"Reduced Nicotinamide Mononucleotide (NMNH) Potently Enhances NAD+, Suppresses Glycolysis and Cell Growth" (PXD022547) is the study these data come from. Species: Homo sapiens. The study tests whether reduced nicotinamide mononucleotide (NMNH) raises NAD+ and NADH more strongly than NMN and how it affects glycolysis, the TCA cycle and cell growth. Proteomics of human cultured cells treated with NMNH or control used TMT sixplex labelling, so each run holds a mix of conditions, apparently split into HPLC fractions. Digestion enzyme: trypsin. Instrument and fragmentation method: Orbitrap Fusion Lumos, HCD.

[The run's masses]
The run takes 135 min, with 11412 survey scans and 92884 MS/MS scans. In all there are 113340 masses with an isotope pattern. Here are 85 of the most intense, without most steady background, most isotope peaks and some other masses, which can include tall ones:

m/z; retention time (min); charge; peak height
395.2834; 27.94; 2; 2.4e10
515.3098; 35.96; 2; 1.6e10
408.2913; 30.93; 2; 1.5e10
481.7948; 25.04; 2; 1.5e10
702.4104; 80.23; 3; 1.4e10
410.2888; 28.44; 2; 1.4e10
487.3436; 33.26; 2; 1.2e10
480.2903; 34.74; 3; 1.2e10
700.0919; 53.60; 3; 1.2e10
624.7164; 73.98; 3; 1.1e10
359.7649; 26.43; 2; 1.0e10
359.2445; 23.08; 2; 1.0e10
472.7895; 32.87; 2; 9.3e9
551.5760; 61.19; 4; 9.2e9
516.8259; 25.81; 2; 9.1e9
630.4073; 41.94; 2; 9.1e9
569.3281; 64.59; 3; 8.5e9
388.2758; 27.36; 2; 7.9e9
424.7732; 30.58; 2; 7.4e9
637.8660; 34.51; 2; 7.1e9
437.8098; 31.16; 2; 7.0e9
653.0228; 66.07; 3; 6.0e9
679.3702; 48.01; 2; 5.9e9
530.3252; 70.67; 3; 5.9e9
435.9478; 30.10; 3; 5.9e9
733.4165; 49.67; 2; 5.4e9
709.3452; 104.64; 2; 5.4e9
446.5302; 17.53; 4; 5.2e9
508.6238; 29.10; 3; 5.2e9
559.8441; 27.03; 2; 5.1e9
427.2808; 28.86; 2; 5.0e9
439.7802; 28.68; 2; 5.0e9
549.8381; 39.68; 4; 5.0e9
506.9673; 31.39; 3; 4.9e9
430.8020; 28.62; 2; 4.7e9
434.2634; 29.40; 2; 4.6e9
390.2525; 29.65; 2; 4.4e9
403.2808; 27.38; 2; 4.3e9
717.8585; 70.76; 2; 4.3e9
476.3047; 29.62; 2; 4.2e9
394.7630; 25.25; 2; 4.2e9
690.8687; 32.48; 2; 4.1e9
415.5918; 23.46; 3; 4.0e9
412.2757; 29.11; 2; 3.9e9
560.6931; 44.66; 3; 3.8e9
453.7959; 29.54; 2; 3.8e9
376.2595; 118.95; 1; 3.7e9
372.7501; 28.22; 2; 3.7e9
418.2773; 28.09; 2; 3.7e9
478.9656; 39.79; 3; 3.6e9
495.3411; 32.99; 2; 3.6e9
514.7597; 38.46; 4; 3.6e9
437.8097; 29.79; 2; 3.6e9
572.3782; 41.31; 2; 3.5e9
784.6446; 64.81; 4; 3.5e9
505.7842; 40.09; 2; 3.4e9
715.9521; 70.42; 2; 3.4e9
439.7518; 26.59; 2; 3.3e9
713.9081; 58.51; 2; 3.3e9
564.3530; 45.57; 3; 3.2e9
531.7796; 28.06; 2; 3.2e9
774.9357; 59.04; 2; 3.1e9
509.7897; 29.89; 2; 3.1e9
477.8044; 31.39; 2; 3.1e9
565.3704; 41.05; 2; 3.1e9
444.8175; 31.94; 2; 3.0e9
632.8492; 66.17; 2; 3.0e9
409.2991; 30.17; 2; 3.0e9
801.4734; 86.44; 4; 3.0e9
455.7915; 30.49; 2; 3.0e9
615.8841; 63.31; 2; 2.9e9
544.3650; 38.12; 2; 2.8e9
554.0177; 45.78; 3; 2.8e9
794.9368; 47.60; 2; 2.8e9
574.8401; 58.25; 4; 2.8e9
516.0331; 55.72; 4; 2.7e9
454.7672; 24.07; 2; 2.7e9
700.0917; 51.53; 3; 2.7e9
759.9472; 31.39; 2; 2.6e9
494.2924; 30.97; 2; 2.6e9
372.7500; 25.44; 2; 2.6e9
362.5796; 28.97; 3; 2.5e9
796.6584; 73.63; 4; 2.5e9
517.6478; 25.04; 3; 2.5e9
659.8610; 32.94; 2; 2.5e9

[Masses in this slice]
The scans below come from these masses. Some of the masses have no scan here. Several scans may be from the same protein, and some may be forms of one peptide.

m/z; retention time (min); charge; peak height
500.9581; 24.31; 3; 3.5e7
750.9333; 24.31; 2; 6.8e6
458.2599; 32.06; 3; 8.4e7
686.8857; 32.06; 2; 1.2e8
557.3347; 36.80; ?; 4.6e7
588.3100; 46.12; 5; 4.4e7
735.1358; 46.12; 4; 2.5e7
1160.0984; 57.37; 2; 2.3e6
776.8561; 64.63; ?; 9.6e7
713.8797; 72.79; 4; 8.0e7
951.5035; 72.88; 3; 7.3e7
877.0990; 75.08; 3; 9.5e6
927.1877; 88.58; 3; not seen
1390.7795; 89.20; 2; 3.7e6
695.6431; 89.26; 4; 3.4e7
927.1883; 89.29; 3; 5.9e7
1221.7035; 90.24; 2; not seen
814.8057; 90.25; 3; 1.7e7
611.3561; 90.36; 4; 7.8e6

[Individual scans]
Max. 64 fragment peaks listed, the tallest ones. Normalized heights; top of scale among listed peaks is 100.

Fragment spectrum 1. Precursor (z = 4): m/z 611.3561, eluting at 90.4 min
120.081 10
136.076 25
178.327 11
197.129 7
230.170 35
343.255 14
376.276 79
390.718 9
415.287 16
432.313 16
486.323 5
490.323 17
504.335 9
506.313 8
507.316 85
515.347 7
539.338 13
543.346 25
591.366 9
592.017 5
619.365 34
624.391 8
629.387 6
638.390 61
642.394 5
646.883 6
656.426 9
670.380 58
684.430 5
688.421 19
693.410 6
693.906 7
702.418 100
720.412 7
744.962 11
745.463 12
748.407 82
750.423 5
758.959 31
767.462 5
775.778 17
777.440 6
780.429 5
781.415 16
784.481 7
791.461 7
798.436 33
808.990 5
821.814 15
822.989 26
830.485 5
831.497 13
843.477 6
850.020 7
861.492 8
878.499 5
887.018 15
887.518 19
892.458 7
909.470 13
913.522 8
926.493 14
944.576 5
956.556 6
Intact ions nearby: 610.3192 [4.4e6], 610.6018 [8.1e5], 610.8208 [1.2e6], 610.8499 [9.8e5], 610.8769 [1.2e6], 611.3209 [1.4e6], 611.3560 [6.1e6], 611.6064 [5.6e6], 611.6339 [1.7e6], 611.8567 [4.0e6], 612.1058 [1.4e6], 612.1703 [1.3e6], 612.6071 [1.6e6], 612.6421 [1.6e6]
Likeliest peptide: [+229.1629]-LFEELGK[+229.1629]QIQQYMK[+229.1629]
ID confidence: near certain
Source protein: Heat shock 70 kDa protein 4 (HSPA4, P34932)
Peak annotations:
mz,ion
120.081,immonium F
136.076,immonium Y
230.170,cleaved tag
343.255,b1
376.276,y1
415.287,internal GK[+229.1629]
486.323,internal K[+229.1629]Q
490.323,b2
507.316,y2
543.346,internal GK[+229.1629]Q
591.366,a3
619.365,b3
629.387,b7-H2O++
638.390,b7++
656.426,internal LGK[+229.1629]Q
670.380,y3
693.410,b8-H2O++
693.906,b8-NH3++
702.418,b8++
720.412,a4
748.407,b4
758.959,b9++
780.429,y4-H2O
781.415,y4-NH3
791.461,y9++
798.436,y4
822.989,b10++
843.477,b5-H2O
861.492,b5
878.499,b11-NH3++
887.018,b11++
887.518,b11++ iso1
909.470,y5-NH3
926.493,y5

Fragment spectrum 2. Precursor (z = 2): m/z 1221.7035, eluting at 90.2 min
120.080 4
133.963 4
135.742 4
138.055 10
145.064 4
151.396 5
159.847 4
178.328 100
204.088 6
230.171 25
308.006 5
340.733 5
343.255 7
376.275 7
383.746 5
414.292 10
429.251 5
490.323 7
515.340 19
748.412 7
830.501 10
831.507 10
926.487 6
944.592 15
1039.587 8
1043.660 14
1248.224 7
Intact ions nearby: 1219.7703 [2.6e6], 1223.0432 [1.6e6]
The same neutral mass as scan 1, in a different charge state and at about the same time. Recurring here: scan 1's b1, b2, b4, y1 and y5.
Likeliest peptide: [+229.1629]-LFEELGK[+229.1629]QIQQYMK[+229.1629]
ID confidence: very likely
Source protein: Heat shock 70 kDa protein 4 (HSPA4, P34932)
Peak annotations:
mz,ion
120.080,immonium F
230.171,cleaved tag
343.255,b1
376.275,y1
490.323,b2
748.412,b4
926.487,y5
1039.587,y6

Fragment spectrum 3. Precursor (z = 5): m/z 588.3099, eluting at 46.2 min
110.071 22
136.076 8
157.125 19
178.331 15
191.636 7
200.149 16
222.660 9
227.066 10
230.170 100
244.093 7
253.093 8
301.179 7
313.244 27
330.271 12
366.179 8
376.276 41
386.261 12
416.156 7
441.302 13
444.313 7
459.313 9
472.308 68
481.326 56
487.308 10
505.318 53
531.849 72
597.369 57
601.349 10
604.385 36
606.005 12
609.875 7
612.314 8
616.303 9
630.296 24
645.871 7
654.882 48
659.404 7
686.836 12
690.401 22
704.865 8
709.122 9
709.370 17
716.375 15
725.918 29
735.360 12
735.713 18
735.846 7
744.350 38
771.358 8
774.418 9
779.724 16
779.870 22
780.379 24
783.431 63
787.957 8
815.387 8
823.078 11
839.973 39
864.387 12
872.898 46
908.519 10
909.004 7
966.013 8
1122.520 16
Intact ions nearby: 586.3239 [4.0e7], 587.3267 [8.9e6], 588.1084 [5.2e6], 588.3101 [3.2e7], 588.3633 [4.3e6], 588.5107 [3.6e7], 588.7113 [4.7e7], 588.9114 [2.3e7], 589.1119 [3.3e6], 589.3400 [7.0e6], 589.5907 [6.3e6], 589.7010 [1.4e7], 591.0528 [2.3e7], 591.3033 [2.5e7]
Likeliest peptide: NK[+229.1629]EDQYDHLDAADMTK[+229.1629]VEK[+229.1629]
ID confidence: near certain
Source protein: Heat shock 70 kDa protein 4 (HSPA4, P34932)
Peak annotations:
mz,ion
110.071,immonium H
136.076,immonium Y
230.170,cleaved tag
244.093,internal DQ
253.093,internal DH
301.179,b3++
366.179,internal DHL
376.276,y1
416.156,internal YDH
441.302,internal TK[+229.1629]-H2O
444.313,a2
459.313,internal TK[+229.1629]
472.308,b2
481.326,y4++
487.308,y2-H2O
505.318,y2
531.849,y5++
597.369,y6++
601.349,b3
604.385,y3
606.005,y12+++
630.296,b8++
645.871,y7-H2O++
654.882,y7++
686.836,b9++
690.401,y8++
716.375,b4
725.918,y9++
744.350,b10++
771.358,b11-NH3++
779.724,y16+++
779.870,b11++
780.379,b11++ iso1
783.431,y10++
815.387,b12++
839.973,y11++
864.387,b13-NH3++
872.898,b13++
966.013,y13++
1122.520,b7

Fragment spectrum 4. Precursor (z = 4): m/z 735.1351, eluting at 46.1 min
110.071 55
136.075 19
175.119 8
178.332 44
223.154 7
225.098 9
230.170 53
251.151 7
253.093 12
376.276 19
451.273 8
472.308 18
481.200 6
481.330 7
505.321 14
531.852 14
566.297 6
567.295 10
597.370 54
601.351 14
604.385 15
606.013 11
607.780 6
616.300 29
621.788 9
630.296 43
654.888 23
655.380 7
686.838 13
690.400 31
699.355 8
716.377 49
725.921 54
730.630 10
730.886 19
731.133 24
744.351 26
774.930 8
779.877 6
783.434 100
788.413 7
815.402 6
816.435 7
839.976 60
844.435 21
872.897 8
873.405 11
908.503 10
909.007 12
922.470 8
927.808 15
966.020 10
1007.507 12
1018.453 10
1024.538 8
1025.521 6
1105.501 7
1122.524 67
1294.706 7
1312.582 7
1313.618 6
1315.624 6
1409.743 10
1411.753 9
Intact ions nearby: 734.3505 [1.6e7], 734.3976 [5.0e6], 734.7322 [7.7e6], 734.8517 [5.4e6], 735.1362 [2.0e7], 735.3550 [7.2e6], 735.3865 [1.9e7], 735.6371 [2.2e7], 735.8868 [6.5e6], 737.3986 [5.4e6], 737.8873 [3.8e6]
Same neutral mass as scan 3, at another charge and at about the same time. Shared peaks include that scan's y5++, y6++, y7++, y8++, y9++, y10++, y11++ and y13++.
Likeliest peptide: NK[+229.1629]EDQYDHLDAADMTK[+229.1629]VEK[+229.1629]
ID confidence: near certain
Source protein: Heat shock 70 kDa protein 4 (HSPA4, P34932)
Peak annotations:
mz,ion
110.071,immonium H
136.075,immonium Y
223.154,internal HL-CO
225.098,internal DH-CO
230.170,cleaved tag
251.151,internal HL
253.093,internal DH
376.276,y1
472.308,b2
481.330,y4++
505.321,y2
531.852,y5++
597.370,y6++
601.351,b3
604.385,y3
621.788,b8-NH3++
630.296,b8++
654.888,y7++
686.838,b9++
690.400,y8++
699.355,b4-NH3
716.377,b4
725.921,y9++
730.630,precursor-H2O++++
730.886,precursor-NH3++++
731.133,precursor-NH3++++ iso1
744.351,b10++
779.877,b11++
783.434,y10++
816.435,a5
839.976,y11++
844.435,b5
872.897,b13++
873.405,b13++ iso1
908.503,y12++
909.007,y12++ iso1
966.020,y13++
1007.507,b6
1105.501,b7-NH3
1122.524,b7

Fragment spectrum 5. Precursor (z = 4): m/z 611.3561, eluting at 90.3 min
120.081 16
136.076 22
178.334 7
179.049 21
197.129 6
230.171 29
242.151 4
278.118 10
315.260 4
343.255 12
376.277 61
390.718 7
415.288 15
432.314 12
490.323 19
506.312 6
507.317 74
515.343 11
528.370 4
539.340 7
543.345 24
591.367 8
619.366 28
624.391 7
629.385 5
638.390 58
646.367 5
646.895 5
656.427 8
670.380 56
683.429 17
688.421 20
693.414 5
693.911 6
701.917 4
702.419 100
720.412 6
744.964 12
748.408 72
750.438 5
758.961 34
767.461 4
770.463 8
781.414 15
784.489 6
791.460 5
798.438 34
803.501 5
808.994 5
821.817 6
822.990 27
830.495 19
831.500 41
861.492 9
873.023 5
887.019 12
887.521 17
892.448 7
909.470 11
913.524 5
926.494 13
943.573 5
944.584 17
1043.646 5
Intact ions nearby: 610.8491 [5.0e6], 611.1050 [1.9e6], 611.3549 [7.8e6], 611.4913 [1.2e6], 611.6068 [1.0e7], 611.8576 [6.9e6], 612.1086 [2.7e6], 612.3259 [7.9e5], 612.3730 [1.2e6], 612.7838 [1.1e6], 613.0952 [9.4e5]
Same precursor as scan 1 and at about the same time. Shared peaks include that scan's b10++, b11++, y1, y2, y3, y4, y5 and y9++.
Likeliest peptide: [+229.1629]-LFEELGK[+229.1629]QIQQYMK[+229.1629]
ID confidence: near certain
Source protein: Heat shock 70 kDa protein 4 (HSPA4, P34932)
Peak annotations:
mz,ion
120.081,immonium F
136.076,immonium Y
230.171,cleaved tag
242.151,internal QI
315.260,a1
343.255,b1
376.277,y1
415.288,internal GK[+229.1629]
490.323,b2
507.317,y2
528.370,internal LGK[+229.1629]
543.345,internal GK[+229.1629]Q
591.367,a3
619.366,b3
629.385,b7-H2O++
638.390,b7++
656.427,internal LGK[+229.1629]Q
670.380,y3
693.414,b8-H2O++
693.911,b8-NH3++
702.419,b8++
720.412,a4
748.408,b4
758.961,b9++
781.414,y4-NH3
791.460,y9++
798.438,y4
822.990,b10++
861.492,b5
887.019,b11++
887.521,b11++ iso1
909.470,y5-NH3
926.494,y5

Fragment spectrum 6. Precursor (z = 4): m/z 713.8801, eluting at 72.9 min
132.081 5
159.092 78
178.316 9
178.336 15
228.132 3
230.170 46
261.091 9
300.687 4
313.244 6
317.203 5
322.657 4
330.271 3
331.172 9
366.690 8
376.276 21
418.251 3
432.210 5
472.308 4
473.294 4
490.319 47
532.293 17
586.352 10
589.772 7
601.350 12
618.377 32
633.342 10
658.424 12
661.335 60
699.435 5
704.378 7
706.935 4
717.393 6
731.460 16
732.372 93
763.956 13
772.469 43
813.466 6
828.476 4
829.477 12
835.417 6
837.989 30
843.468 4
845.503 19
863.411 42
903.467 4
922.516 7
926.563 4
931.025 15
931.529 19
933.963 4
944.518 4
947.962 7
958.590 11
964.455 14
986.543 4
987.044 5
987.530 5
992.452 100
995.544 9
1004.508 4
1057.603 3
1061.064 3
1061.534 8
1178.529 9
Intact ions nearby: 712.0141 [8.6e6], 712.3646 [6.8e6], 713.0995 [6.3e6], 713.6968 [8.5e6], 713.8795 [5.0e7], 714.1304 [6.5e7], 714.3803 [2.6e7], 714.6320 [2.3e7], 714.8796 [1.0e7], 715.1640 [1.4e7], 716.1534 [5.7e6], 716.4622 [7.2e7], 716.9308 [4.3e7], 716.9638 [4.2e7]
Likeliest peptide: [+229.1629]-STNEAMEWMNNK[+229.1629]LNLQNK[+229.1629]
ID confidence: near certain
Source protein: Heat shock 70 kDa protein 4 (HSPA4, P34932)
Peak annotations:
mz,ion
159.092,immonium W
230.170,cleaved tag
261.091,internal ME
317.203,b1
376.276,y1
418.251,b2
472.308,y2-H2O
473.294,y2-NH3
490.319,y2
532.293,b3
586.352,internal NNK[+229.1629]
601.350,y3-NH3
618.377,y3
633.342,a4
658.424,y7++
661.335,b4
699.435,internal NNK[+229.1629]L
704.378,a5
706.935,y8-NH3++
717.393,internal MNNK[+229.1629]
731.460,y4
732.372,b5
763.956,y9-NH3++
772.469,y9++
828.476,y5-NH3
829.477,y10-NH3++
835.417,a6
837.989,y10++
845.503,y5
863.411,b6
922.516,y11-NH3++
931.025,y11++
931.529,y11++ iso1
947.962,b12++
958.590,y6
964.455,a7
986.543,y12-H2O++
987.044,y12-NH3++
992.452,b7
995.544,y12++
1004.508,b13++
1061.064,y13++
1061.534,b14++
1178.529,b8

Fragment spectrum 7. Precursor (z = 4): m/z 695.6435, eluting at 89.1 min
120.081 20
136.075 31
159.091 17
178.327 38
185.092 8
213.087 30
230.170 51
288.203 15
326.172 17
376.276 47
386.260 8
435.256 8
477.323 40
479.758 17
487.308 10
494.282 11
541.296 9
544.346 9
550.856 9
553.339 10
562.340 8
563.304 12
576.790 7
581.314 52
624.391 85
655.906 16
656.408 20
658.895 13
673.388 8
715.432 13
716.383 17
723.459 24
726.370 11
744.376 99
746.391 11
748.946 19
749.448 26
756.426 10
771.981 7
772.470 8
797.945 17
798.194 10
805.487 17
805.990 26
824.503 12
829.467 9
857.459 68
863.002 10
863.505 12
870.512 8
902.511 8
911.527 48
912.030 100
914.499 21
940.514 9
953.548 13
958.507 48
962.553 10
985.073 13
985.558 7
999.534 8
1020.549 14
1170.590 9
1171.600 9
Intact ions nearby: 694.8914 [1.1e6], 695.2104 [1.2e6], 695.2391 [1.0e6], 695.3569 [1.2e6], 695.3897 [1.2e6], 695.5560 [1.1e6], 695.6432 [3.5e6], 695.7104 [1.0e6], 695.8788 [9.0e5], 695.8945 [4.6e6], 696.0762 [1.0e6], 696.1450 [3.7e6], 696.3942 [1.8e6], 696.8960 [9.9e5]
Likeliest peptide: [+229.1629]-TYSYLTPDLWK[+229.1629]ETVFTK[+229.1629]
ID confidence: near certain
Source protein: Small ribosomal subunit protein uS5 (RPS2, P15880)
Peak annotations:
mz,ion
120.081,immonium F
136.075,immonium Y
159.091,immonium W
185.092,internal PD-CO
213.087,internal PD
230.170,cleaved tag
326.172,internal PDL
376.276,y1
477.323,y2
487.308,internal K[+229.1629]E
494.282,b2
544.346,internal WK[+229.1629]
563.304,b3-H2O
581.314,b3
624.391,y3
655.906,y7++
656.408,y7++ iso1
673.388,internal WK[+229.1629]E
716.383,a4
723.459,y4
726.370,b4-H2O
744.376,b4
748.946,y8++
749.448,y8++ iso1
805.487,y9++
805.990,y9++ iso1
824.503,y5
829.467,a5
857.459,b5
863.002,y10++
863.505,y10++ iso1
911.527,y11++
912.030,y11++ iso1
953.548,y6
958.507,b6
1170.590,b8
1171.600,b8 iso1

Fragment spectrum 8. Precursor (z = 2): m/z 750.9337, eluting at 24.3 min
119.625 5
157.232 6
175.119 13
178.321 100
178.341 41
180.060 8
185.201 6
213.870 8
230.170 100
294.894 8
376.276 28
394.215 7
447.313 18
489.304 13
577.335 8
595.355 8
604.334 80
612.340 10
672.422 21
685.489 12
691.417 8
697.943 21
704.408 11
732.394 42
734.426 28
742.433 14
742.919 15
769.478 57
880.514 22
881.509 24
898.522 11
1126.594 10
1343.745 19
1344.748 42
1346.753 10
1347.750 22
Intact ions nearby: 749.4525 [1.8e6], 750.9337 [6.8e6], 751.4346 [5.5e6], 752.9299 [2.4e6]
Likeliest peptide: K[+229.1629]MDQPPQAK[+229.1629]
ID confidence: very likely
Source protein: Heat shock 70 kDa protein 4 (HSPA4, P34932)
Peak annotations:
mz,ion
230.170,cleaved tag
376.276,y1
447.313,y2
489.304,b2
604.334,b3
672.422,y4
732.394,b4
769.478,y5
880.514,y6-NH3

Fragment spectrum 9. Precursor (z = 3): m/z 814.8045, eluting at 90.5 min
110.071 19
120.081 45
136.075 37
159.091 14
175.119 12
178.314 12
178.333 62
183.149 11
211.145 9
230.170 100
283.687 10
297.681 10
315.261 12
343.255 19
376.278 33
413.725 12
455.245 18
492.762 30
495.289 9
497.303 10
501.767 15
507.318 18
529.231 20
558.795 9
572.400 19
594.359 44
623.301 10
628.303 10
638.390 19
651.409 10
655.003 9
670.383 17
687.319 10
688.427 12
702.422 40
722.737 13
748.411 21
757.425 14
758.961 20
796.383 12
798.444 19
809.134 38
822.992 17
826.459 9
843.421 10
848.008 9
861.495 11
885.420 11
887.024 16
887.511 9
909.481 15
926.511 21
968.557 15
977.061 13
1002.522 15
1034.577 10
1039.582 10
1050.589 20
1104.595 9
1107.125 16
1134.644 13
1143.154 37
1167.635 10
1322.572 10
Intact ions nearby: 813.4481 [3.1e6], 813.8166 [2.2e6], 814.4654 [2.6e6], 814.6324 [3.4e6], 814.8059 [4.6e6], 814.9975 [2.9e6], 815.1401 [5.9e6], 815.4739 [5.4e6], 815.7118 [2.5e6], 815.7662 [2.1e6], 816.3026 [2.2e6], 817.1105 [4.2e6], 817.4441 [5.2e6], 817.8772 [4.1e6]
Same neutral mass as scan 2, in a different charge state and at about the same time. Recurring here: scan 2's b1, b4, y1 and y6.
Likeliest peptide: [+229.1629]-LFEELGK[+229.1629]QIQQYMK[+229.1629]
ID confidence: near certain
Source protein: Heat shock 70 kDa protein 4 (HSPA4, P34932)
Peak annotations:
mz,ion
120.081,immonium F
136.075,immonium Y
230.170,cleaved tag
315.261,a1
343.255,b1
376.278,y1
455.245,y5-NH3++
507.318,y2
638.390,b7++
670.383,y3
702.422,b8++
748.411,b4
758.961,b9++
798.444,y4
809.134,precursor-NH3+++
822.992,b10++
848.008,y10++
861.495,b5
887.024,b11++
909.481,y5-NH3
926.511,y5
968.557,b12++
977.061,y12++
1039.582,y6
1050.589,y13++
1167.635,y7

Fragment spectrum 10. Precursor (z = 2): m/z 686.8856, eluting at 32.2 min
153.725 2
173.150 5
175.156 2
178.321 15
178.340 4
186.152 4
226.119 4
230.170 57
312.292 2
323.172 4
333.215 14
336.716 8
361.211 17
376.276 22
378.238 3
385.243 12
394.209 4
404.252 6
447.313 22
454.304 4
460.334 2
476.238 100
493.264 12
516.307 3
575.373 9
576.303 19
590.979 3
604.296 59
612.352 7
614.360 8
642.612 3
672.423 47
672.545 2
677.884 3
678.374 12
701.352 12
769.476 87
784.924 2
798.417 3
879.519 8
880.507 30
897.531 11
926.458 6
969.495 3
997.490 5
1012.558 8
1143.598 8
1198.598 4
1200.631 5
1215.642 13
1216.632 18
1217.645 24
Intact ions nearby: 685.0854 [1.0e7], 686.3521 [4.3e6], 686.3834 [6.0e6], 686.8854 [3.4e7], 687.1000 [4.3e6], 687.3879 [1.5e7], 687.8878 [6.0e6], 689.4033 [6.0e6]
Against scan 8, the neutral mass is about 128.10 Da lighter. The peaks in common include that scan's y1, y2, y4 and y5. Shifted by that mass: that scan's b2 to 361.211 (b1 here), b3 to 476.238 (b2 here), b4 to 604.296 (b3 here).
Likeliest peptide: [+229.1629]-MDQPPQAK[+229.1629]
ID confidence: near certain
Source protein: Heat shock 70 kDa protein 4 (HSPA4, P34932)
Peak annotations:
mz,ion
226.119,internal QP
230.170,cleaved tag
323.172,internal QPP
333.215,a1
336.716,y4++
361.211,b1
376.276,y1
385.243,y5++
394.209,internal PPQA
447.313,y2
476.238,b2
575.373,y3
576.303,a3
604.296,b3
672.423,y4
677.884,precursor-H2O++
678.374,precursor-NH3++
701.352,b4
769.476,y5
880.507,y6-NH3
897.531,y6
926.458,b6
997.490,b7
1012.558,y7

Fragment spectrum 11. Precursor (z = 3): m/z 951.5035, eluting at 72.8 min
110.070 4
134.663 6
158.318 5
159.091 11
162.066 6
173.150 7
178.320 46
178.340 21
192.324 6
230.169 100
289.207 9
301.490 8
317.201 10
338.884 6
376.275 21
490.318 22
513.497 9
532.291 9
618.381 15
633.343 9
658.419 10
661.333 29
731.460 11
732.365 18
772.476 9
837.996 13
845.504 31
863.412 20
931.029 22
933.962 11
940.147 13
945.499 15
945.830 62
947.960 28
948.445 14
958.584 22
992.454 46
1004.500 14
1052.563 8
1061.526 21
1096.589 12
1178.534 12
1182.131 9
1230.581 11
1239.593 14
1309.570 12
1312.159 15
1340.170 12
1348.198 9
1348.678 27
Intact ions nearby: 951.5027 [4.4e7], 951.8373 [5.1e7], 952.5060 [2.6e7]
Same neutral mass as scan 6, in a different charge state and at about the same time. Shared peaks include scan 6's y3, y4, y5, y6, y7++, y9++, y10++ and y11++.
Likeliest peptide: [+229.1629]-STNEAMEWMNNK[+229.1629]LNLQNK[+229.1629]
ID confidence: near certain
Source protein: Heat shock 70 kDa protein 4 (HSPA4, P34932)
Peak annotations:
mz,ion
159.091,immonium W
230.169,cleaved tag
289.207,a1
317.201,b1
376.275,y1
490.318,y2
532.291,b3
618.381,y3
633.343,a4
658.419,y7++
661.333,b4
731.460,y4
732.365,b5
772.476,y9++
837.996,y10++
845.504,y5
863.412,b6
931.029,y11++
945.499,precursor-H2O+++
945.830,precursor-NH3+++
947.960,b12++
958.584,y6
992.454,b7
1004.500,b13++
1052.563,y13-NH3++
1061.526,b14++
1096.589,y14++
1178.534,b8
1309.570,b9

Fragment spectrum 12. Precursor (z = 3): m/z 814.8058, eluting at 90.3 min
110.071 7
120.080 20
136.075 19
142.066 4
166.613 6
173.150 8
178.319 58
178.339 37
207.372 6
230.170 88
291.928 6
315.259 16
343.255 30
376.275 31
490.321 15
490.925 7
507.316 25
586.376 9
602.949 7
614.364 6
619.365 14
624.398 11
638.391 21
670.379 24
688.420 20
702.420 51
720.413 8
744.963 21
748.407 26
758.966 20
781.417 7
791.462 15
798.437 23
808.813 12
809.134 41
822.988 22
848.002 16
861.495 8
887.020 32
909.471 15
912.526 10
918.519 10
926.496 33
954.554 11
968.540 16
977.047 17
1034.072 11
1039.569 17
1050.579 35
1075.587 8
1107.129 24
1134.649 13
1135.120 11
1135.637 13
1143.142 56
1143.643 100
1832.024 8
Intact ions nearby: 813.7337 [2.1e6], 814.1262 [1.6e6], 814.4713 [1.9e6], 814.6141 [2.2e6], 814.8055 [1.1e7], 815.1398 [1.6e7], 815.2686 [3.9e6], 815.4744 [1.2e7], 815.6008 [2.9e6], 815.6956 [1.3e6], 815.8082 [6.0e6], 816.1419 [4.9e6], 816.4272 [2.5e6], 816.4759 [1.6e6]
Same neutral mass as scan 1, in a different charge state and at about the same time. The peaks in common include that scan's b10++, b11++, y1, y2, y3, y4, y5 and y9++.
Likeliest peptide: [+229.1629]-LFEELGK[+229.1629]QIQQYMK[+229.1629]
ID confidence: near certain
Source protein: Heat shock 70 kDa protein 4 (HSPA4, P34932)
Peak annotations:
mz,ion
120.080,immonium F
136.075,immonium Y
230.170,cleaved tag
315.259,a1
343.255,b1
376.275,y1
490.321,b2
507.316,y2
619.365,b3
638.391,b7++
670.379,y3
702.420,b8++
720.413,a4
748.407,b4
758.966,b9++
781.417,y4-NH3
791.462,y9++
798.437,y4
809.134,precursor-NH3+++
822.988,b10++
848.002,y10++
861.495,b5
887.020,b11++
909.471,y5-NH3
912.526,y11++
918.519,b6
926.496,y5
968.540,b12++
977.047,y12++
1034.072,b13++
1039.569,y6
1050.579,y13++

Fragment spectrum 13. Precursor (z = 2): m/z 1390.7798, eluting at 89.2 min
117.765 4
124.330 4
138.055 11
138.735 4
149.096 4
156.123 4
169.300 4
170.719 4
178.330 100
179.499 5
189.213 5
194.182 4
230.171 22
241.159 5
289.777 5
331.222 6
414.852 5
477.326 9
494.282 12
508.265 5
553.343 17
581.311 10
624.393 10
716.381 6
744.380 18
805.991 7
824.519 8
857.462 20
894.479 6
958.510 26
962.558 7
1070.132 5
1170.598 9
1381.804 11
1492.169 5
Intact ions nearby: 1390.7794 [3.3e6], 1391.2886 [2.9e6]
Likeliest peptide: [+229.1629]-TYSYLTPDLWK[+229.1629]ETVFTK[+229.1629] selected as M+1
ID confidence: near certain
Source protein: Small ribosomal subunit protein uS5 (RPS2, P15880)
Peak annotations:
mz,ion
230.171,cleaved tag
331.222,b1
477.326,y2
494.282,b2
581.311,b3
624.393,y3
716.381,a4
744.380,b4
824.519,y5
857.462,b5
958.510,b6
1170.598,b8

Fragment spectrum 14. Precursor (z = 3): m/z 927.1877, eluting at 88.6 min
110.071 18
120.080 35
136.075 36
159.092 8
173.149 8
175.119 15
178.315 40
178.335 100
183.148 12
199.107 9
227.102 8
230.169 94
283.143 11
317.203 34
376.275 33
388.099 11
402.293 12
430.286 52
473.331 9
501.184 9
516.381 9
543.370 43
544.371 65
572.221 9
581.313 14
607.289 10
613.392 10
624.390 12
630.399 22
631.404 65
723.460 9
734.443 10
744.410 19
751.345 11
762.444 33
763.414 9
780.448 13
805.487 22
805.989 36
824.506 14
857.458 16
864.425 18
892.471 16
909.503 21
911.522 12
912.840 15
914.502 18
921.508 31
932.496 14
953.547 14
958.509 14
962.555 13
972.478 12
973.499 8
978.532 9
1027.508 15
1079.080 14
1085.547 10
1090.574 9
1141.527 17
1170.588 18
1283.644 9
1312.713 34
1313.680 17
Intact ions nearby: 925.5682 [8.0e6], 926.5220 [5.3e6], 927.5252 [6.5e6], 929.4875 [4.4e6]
Same neutral mass as scan 7, in a different charge state. Recurring here: scan 7's b8, y1, y3, y4, y5, y6, y9++ and y11++.
Likeliest peptide: [+229.1629]-TYSYLTPDLWK[+229.1629]ETVFTK[+229.1629]
ID confidence: near certain
Source protein: Small ribosomal subunit protein uS5 (RPS2, P15880)
Peak annotations:
mz,ion
120.080,immonium F
136.075,immonium Y
159.092,immonium W
230.169,cleaved tag
376.275,y1
581.313,b3
624.390,y3
723.460,y4
805.487,y9++
805.989,y9++ iso1
824.506,y5
857.458,b5
911.522,y11++
921.508,precursor-NH3+++
953.547,y6
958.509,b6
978.532,b12++
1170.588,b8

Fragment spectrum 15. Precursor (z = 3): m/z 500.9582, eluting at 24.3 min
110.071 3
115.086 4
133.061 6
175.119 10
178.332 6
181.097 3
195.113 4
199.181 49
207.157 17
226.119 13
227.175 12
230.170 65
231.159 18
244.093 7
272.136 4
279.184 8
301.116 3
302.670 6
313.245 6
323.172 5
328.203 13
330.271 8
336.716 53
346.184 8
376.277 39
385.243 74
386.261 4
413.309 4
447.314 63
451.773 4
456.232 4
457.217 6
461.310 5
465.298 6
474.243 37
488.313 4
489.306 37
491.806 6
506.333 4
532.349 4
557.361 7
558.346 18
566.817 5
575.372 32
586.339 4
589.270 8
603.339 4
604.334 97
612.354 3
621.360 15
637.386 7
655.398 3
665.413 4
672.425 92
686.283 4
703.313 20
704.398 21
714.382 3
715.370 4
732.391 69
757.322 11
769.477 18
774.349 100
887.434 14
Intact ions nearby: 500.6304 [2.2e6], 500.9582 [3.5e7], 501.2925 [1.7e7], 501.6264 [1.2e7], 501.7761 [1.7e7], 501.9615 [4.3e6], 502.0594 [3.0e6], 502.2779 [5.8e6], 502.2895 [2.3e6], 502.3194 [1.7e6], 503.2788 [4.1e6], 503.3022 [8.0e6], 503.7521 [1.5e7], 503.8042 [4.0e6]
Same neutral mass as scan 8, at another charge and at about the same time. Recurring here: that scan's b2, b3, b4, y1, y2, y4 and y5.
Likeliest peptide: K[+229.1629]MDQPPQAK[+229.1629]
ID confidence: likely
Other possibilities: [+229.1629]-KMDQPPQAK[+229.1629] (long shot)
The peaks do not settle the modification site.
Source protein: Heat shock 70 kDa protein 4 (HSPA4, P34932)
Peak annotations under the best match:
mz,ion
195.113,internal PP
226.119,internal QP
230.170,cleaved tag
244.093,internal DQ
302.670,b3++
323.172,internal QPP
328.203,y4-NH3++
330.271,a1
336.716,y4++
376.277,y1
385.243,y5++
447.314,y2
461.310,a2
489.306,b2
557.361,y3-H2O
558.346,y3-NH3
575.372,y3
604.334,b3
655.398,y4-NH3
672.425,y4
704.398,a4
714.382,b4-H2O
715.370,b4-NH3
732.391,b4
769.477,y5

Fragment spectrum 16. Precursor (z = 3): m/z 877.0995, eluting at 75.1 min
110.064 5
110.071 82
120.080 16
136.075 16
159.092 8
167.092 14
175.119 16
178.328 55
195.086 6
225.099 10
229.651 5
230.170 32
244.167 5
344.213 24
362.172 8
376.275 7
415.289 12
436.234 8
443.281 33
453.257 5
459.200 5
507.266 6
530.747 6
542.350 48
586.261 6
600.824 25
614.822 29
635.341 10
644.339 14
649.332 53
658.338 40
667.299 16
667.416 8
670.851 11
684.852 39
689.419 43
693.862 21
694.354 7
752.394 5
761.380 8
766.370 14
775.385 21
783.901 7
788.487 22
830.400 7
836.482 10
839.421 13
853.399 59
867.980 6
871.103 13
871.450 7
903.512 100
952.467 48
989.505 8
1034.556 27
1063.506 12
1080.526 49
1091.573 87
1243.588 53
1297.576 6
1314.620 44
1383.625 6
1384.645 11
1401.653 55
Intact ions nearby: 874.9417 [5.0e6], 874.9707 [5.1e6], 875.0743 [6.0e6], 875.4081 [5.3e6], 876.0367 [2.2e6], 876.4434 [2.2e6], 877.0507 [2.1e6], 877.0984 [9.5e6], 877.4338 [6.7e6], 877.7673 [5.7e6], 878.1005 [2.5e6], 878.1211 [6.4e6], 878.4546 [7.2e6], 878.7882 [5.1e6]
Likeliest peptide: [+229.1629]-NVVFVDMGHSAYQVSVC[+57.0215]AFNR
ID confidence: near certain
Source protein: Heat shock 70 kDa protein 4 (HSPA4, P34932)
Peak annotations:
mz,ion
110.071,immonium H
120.080,immonium F
136.075,immonium Y
167.092,internal GH-CO
175.119,y1
195.086,internal GH
225.099,internal HS
230.170,cleaved tag
344.213,b1
362.172,internal FVD
415.289,a2
436.234,y3
443.281,b2
459.200,internal HSAY
507.266,y4
542.350,b3
614.822,b9++
649.332,b10-H2O++
658.338,b10++
667.299,y5
684.852,b11-H2O++
689.419,b4
693.862,b11++
766.370,y6
775.385,b12++
788.487,b5
839.421,b13++
853.399,y7
871.103,precursor-H2O+++
903.512,b6
952.467,y8
1034.556,b7
1063.506,y9-NH3
1080.526,y9
1091.573,b8
1243.588,y10
1314.620,y11
1401.653,y12

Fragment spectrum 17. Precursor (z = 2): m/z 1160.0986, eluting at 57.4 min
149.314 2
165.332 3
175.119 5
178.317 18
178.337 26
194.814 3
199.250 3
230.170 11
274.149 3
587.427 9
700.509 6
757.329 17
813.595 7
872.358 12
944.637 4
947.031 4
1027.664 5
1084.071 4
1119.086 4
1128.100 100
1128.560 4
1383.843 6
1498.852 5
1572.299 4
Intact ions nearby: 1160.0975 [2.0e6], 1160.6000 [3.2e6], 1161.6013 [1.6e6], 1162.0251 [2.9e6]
Likeliest peptide: [+229.1629]-K[+229.1629]LLMM[+15.9949]AGIDDC[+57.0215]YTSAR
ID confidence: very likely
Source protein: Small ribosomal subunit protein uS5 (RPS2, P15880)
Peak annotations:
mz,ion
175.119,y1
230.170,cleaved tag
587.427,b1
700.509,b2
757.329,y6
813.595,b3
872.358,y7
944.637,b4
1128.100,precursor-CH4SO++
1383.843,b9-CH4SO

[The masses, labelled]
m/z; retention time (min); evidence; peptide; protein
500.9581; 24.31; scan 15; K[+229.1629]MDQPPQAK[+229.1629] (site uncertain); HSPA4
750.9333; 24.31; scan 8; K[+229.1629]MDQPPQAK[+229.1629]; HSPA4
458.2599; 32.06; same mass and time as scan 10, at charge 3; [+229.1629]-MDQPPQAK[+229.1629]; HSPA4
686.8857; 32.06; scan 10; [+229.1629]-MDQPPQAK[+229.1629]; HSPA4
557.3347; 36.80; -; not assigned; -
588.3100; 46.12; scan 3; NK[+229.1629]EDQYDHLDAADMTK[+229.1629]VEK[+229.1629]; HSPA4
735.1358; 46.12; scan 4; NK[+229.1629]EDQYDHLDAADMTK[+229.1629]VEK[+229.1629]; HSPA4
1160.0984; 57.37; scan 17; [+229.1629]-K[+229.1629]LLMM[+15.9949]AGIDDC[+57.0215]YTSAR; RPS2
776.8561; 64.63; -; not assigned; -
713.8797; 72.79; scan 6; [+229.1629]-STNEAMEWMNNK[+229.1629]LNLQNK[+229.1629]; HSPA4
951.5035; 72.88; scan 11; [+229.1629]-STNEAMEWMNNK[+229.1629]LNLQNK[+229.1629]; HSPA4
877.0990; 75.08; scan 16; [+229.1629]-NVVFVDMGHSAYQVSVC[+57.0215]AFNR; HSPA4
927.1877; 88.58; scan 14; [+229.1629]-TYSYLTPDLWK[+229.1629]ETVFTK[+229.1629]; RPS2
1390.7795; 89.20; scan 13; [+229.1629]-TYSYLTPDLWK[+229.1629]ETVFTK[+229.1629] selected as M+1; RPS2
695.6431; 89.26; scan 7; [+229.1629]-TYSYLTPDLWK[+229.1629]ETVFTK[+229.1629]; RPS2
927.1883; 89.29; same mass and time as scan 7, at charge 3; [+229.1629]-TYSYLTPDLWK[+229.1629]ETVFTK[+229.1629]; RPS2
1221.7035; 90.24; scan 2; [+229.1629]-LFEELGK[+229.1629]QIQQYMK[+229.1629]; HSPA4
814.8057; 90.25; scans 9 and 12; [+229.1629]-LFEELGK[+229.1629]QIQQYMK[+229.1629]; HSPA4
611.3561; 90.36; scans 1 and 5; [+229.1629]-LFEELGK[+229.1629]QIQQYMK[+229.1629]; HSPA4

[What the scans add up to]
- Scans 1, 2, 3, 4, 5, 6, 8, 9, 10, 11, 12, 15 and 16: 6 peptides of Heat shock 70 kDa protein 4 (HSPA4, P34932). These scans cover residues 197-217, 560-568, 698-711 and 718-754 of its 840 residues.
- Scans 7, 13, 14 and 17: 2 peptides of Small ribosomal subunit protein uS5 (RPS2, P15880). These scans cover residues 212-227 and 247-263 of its 293 residues.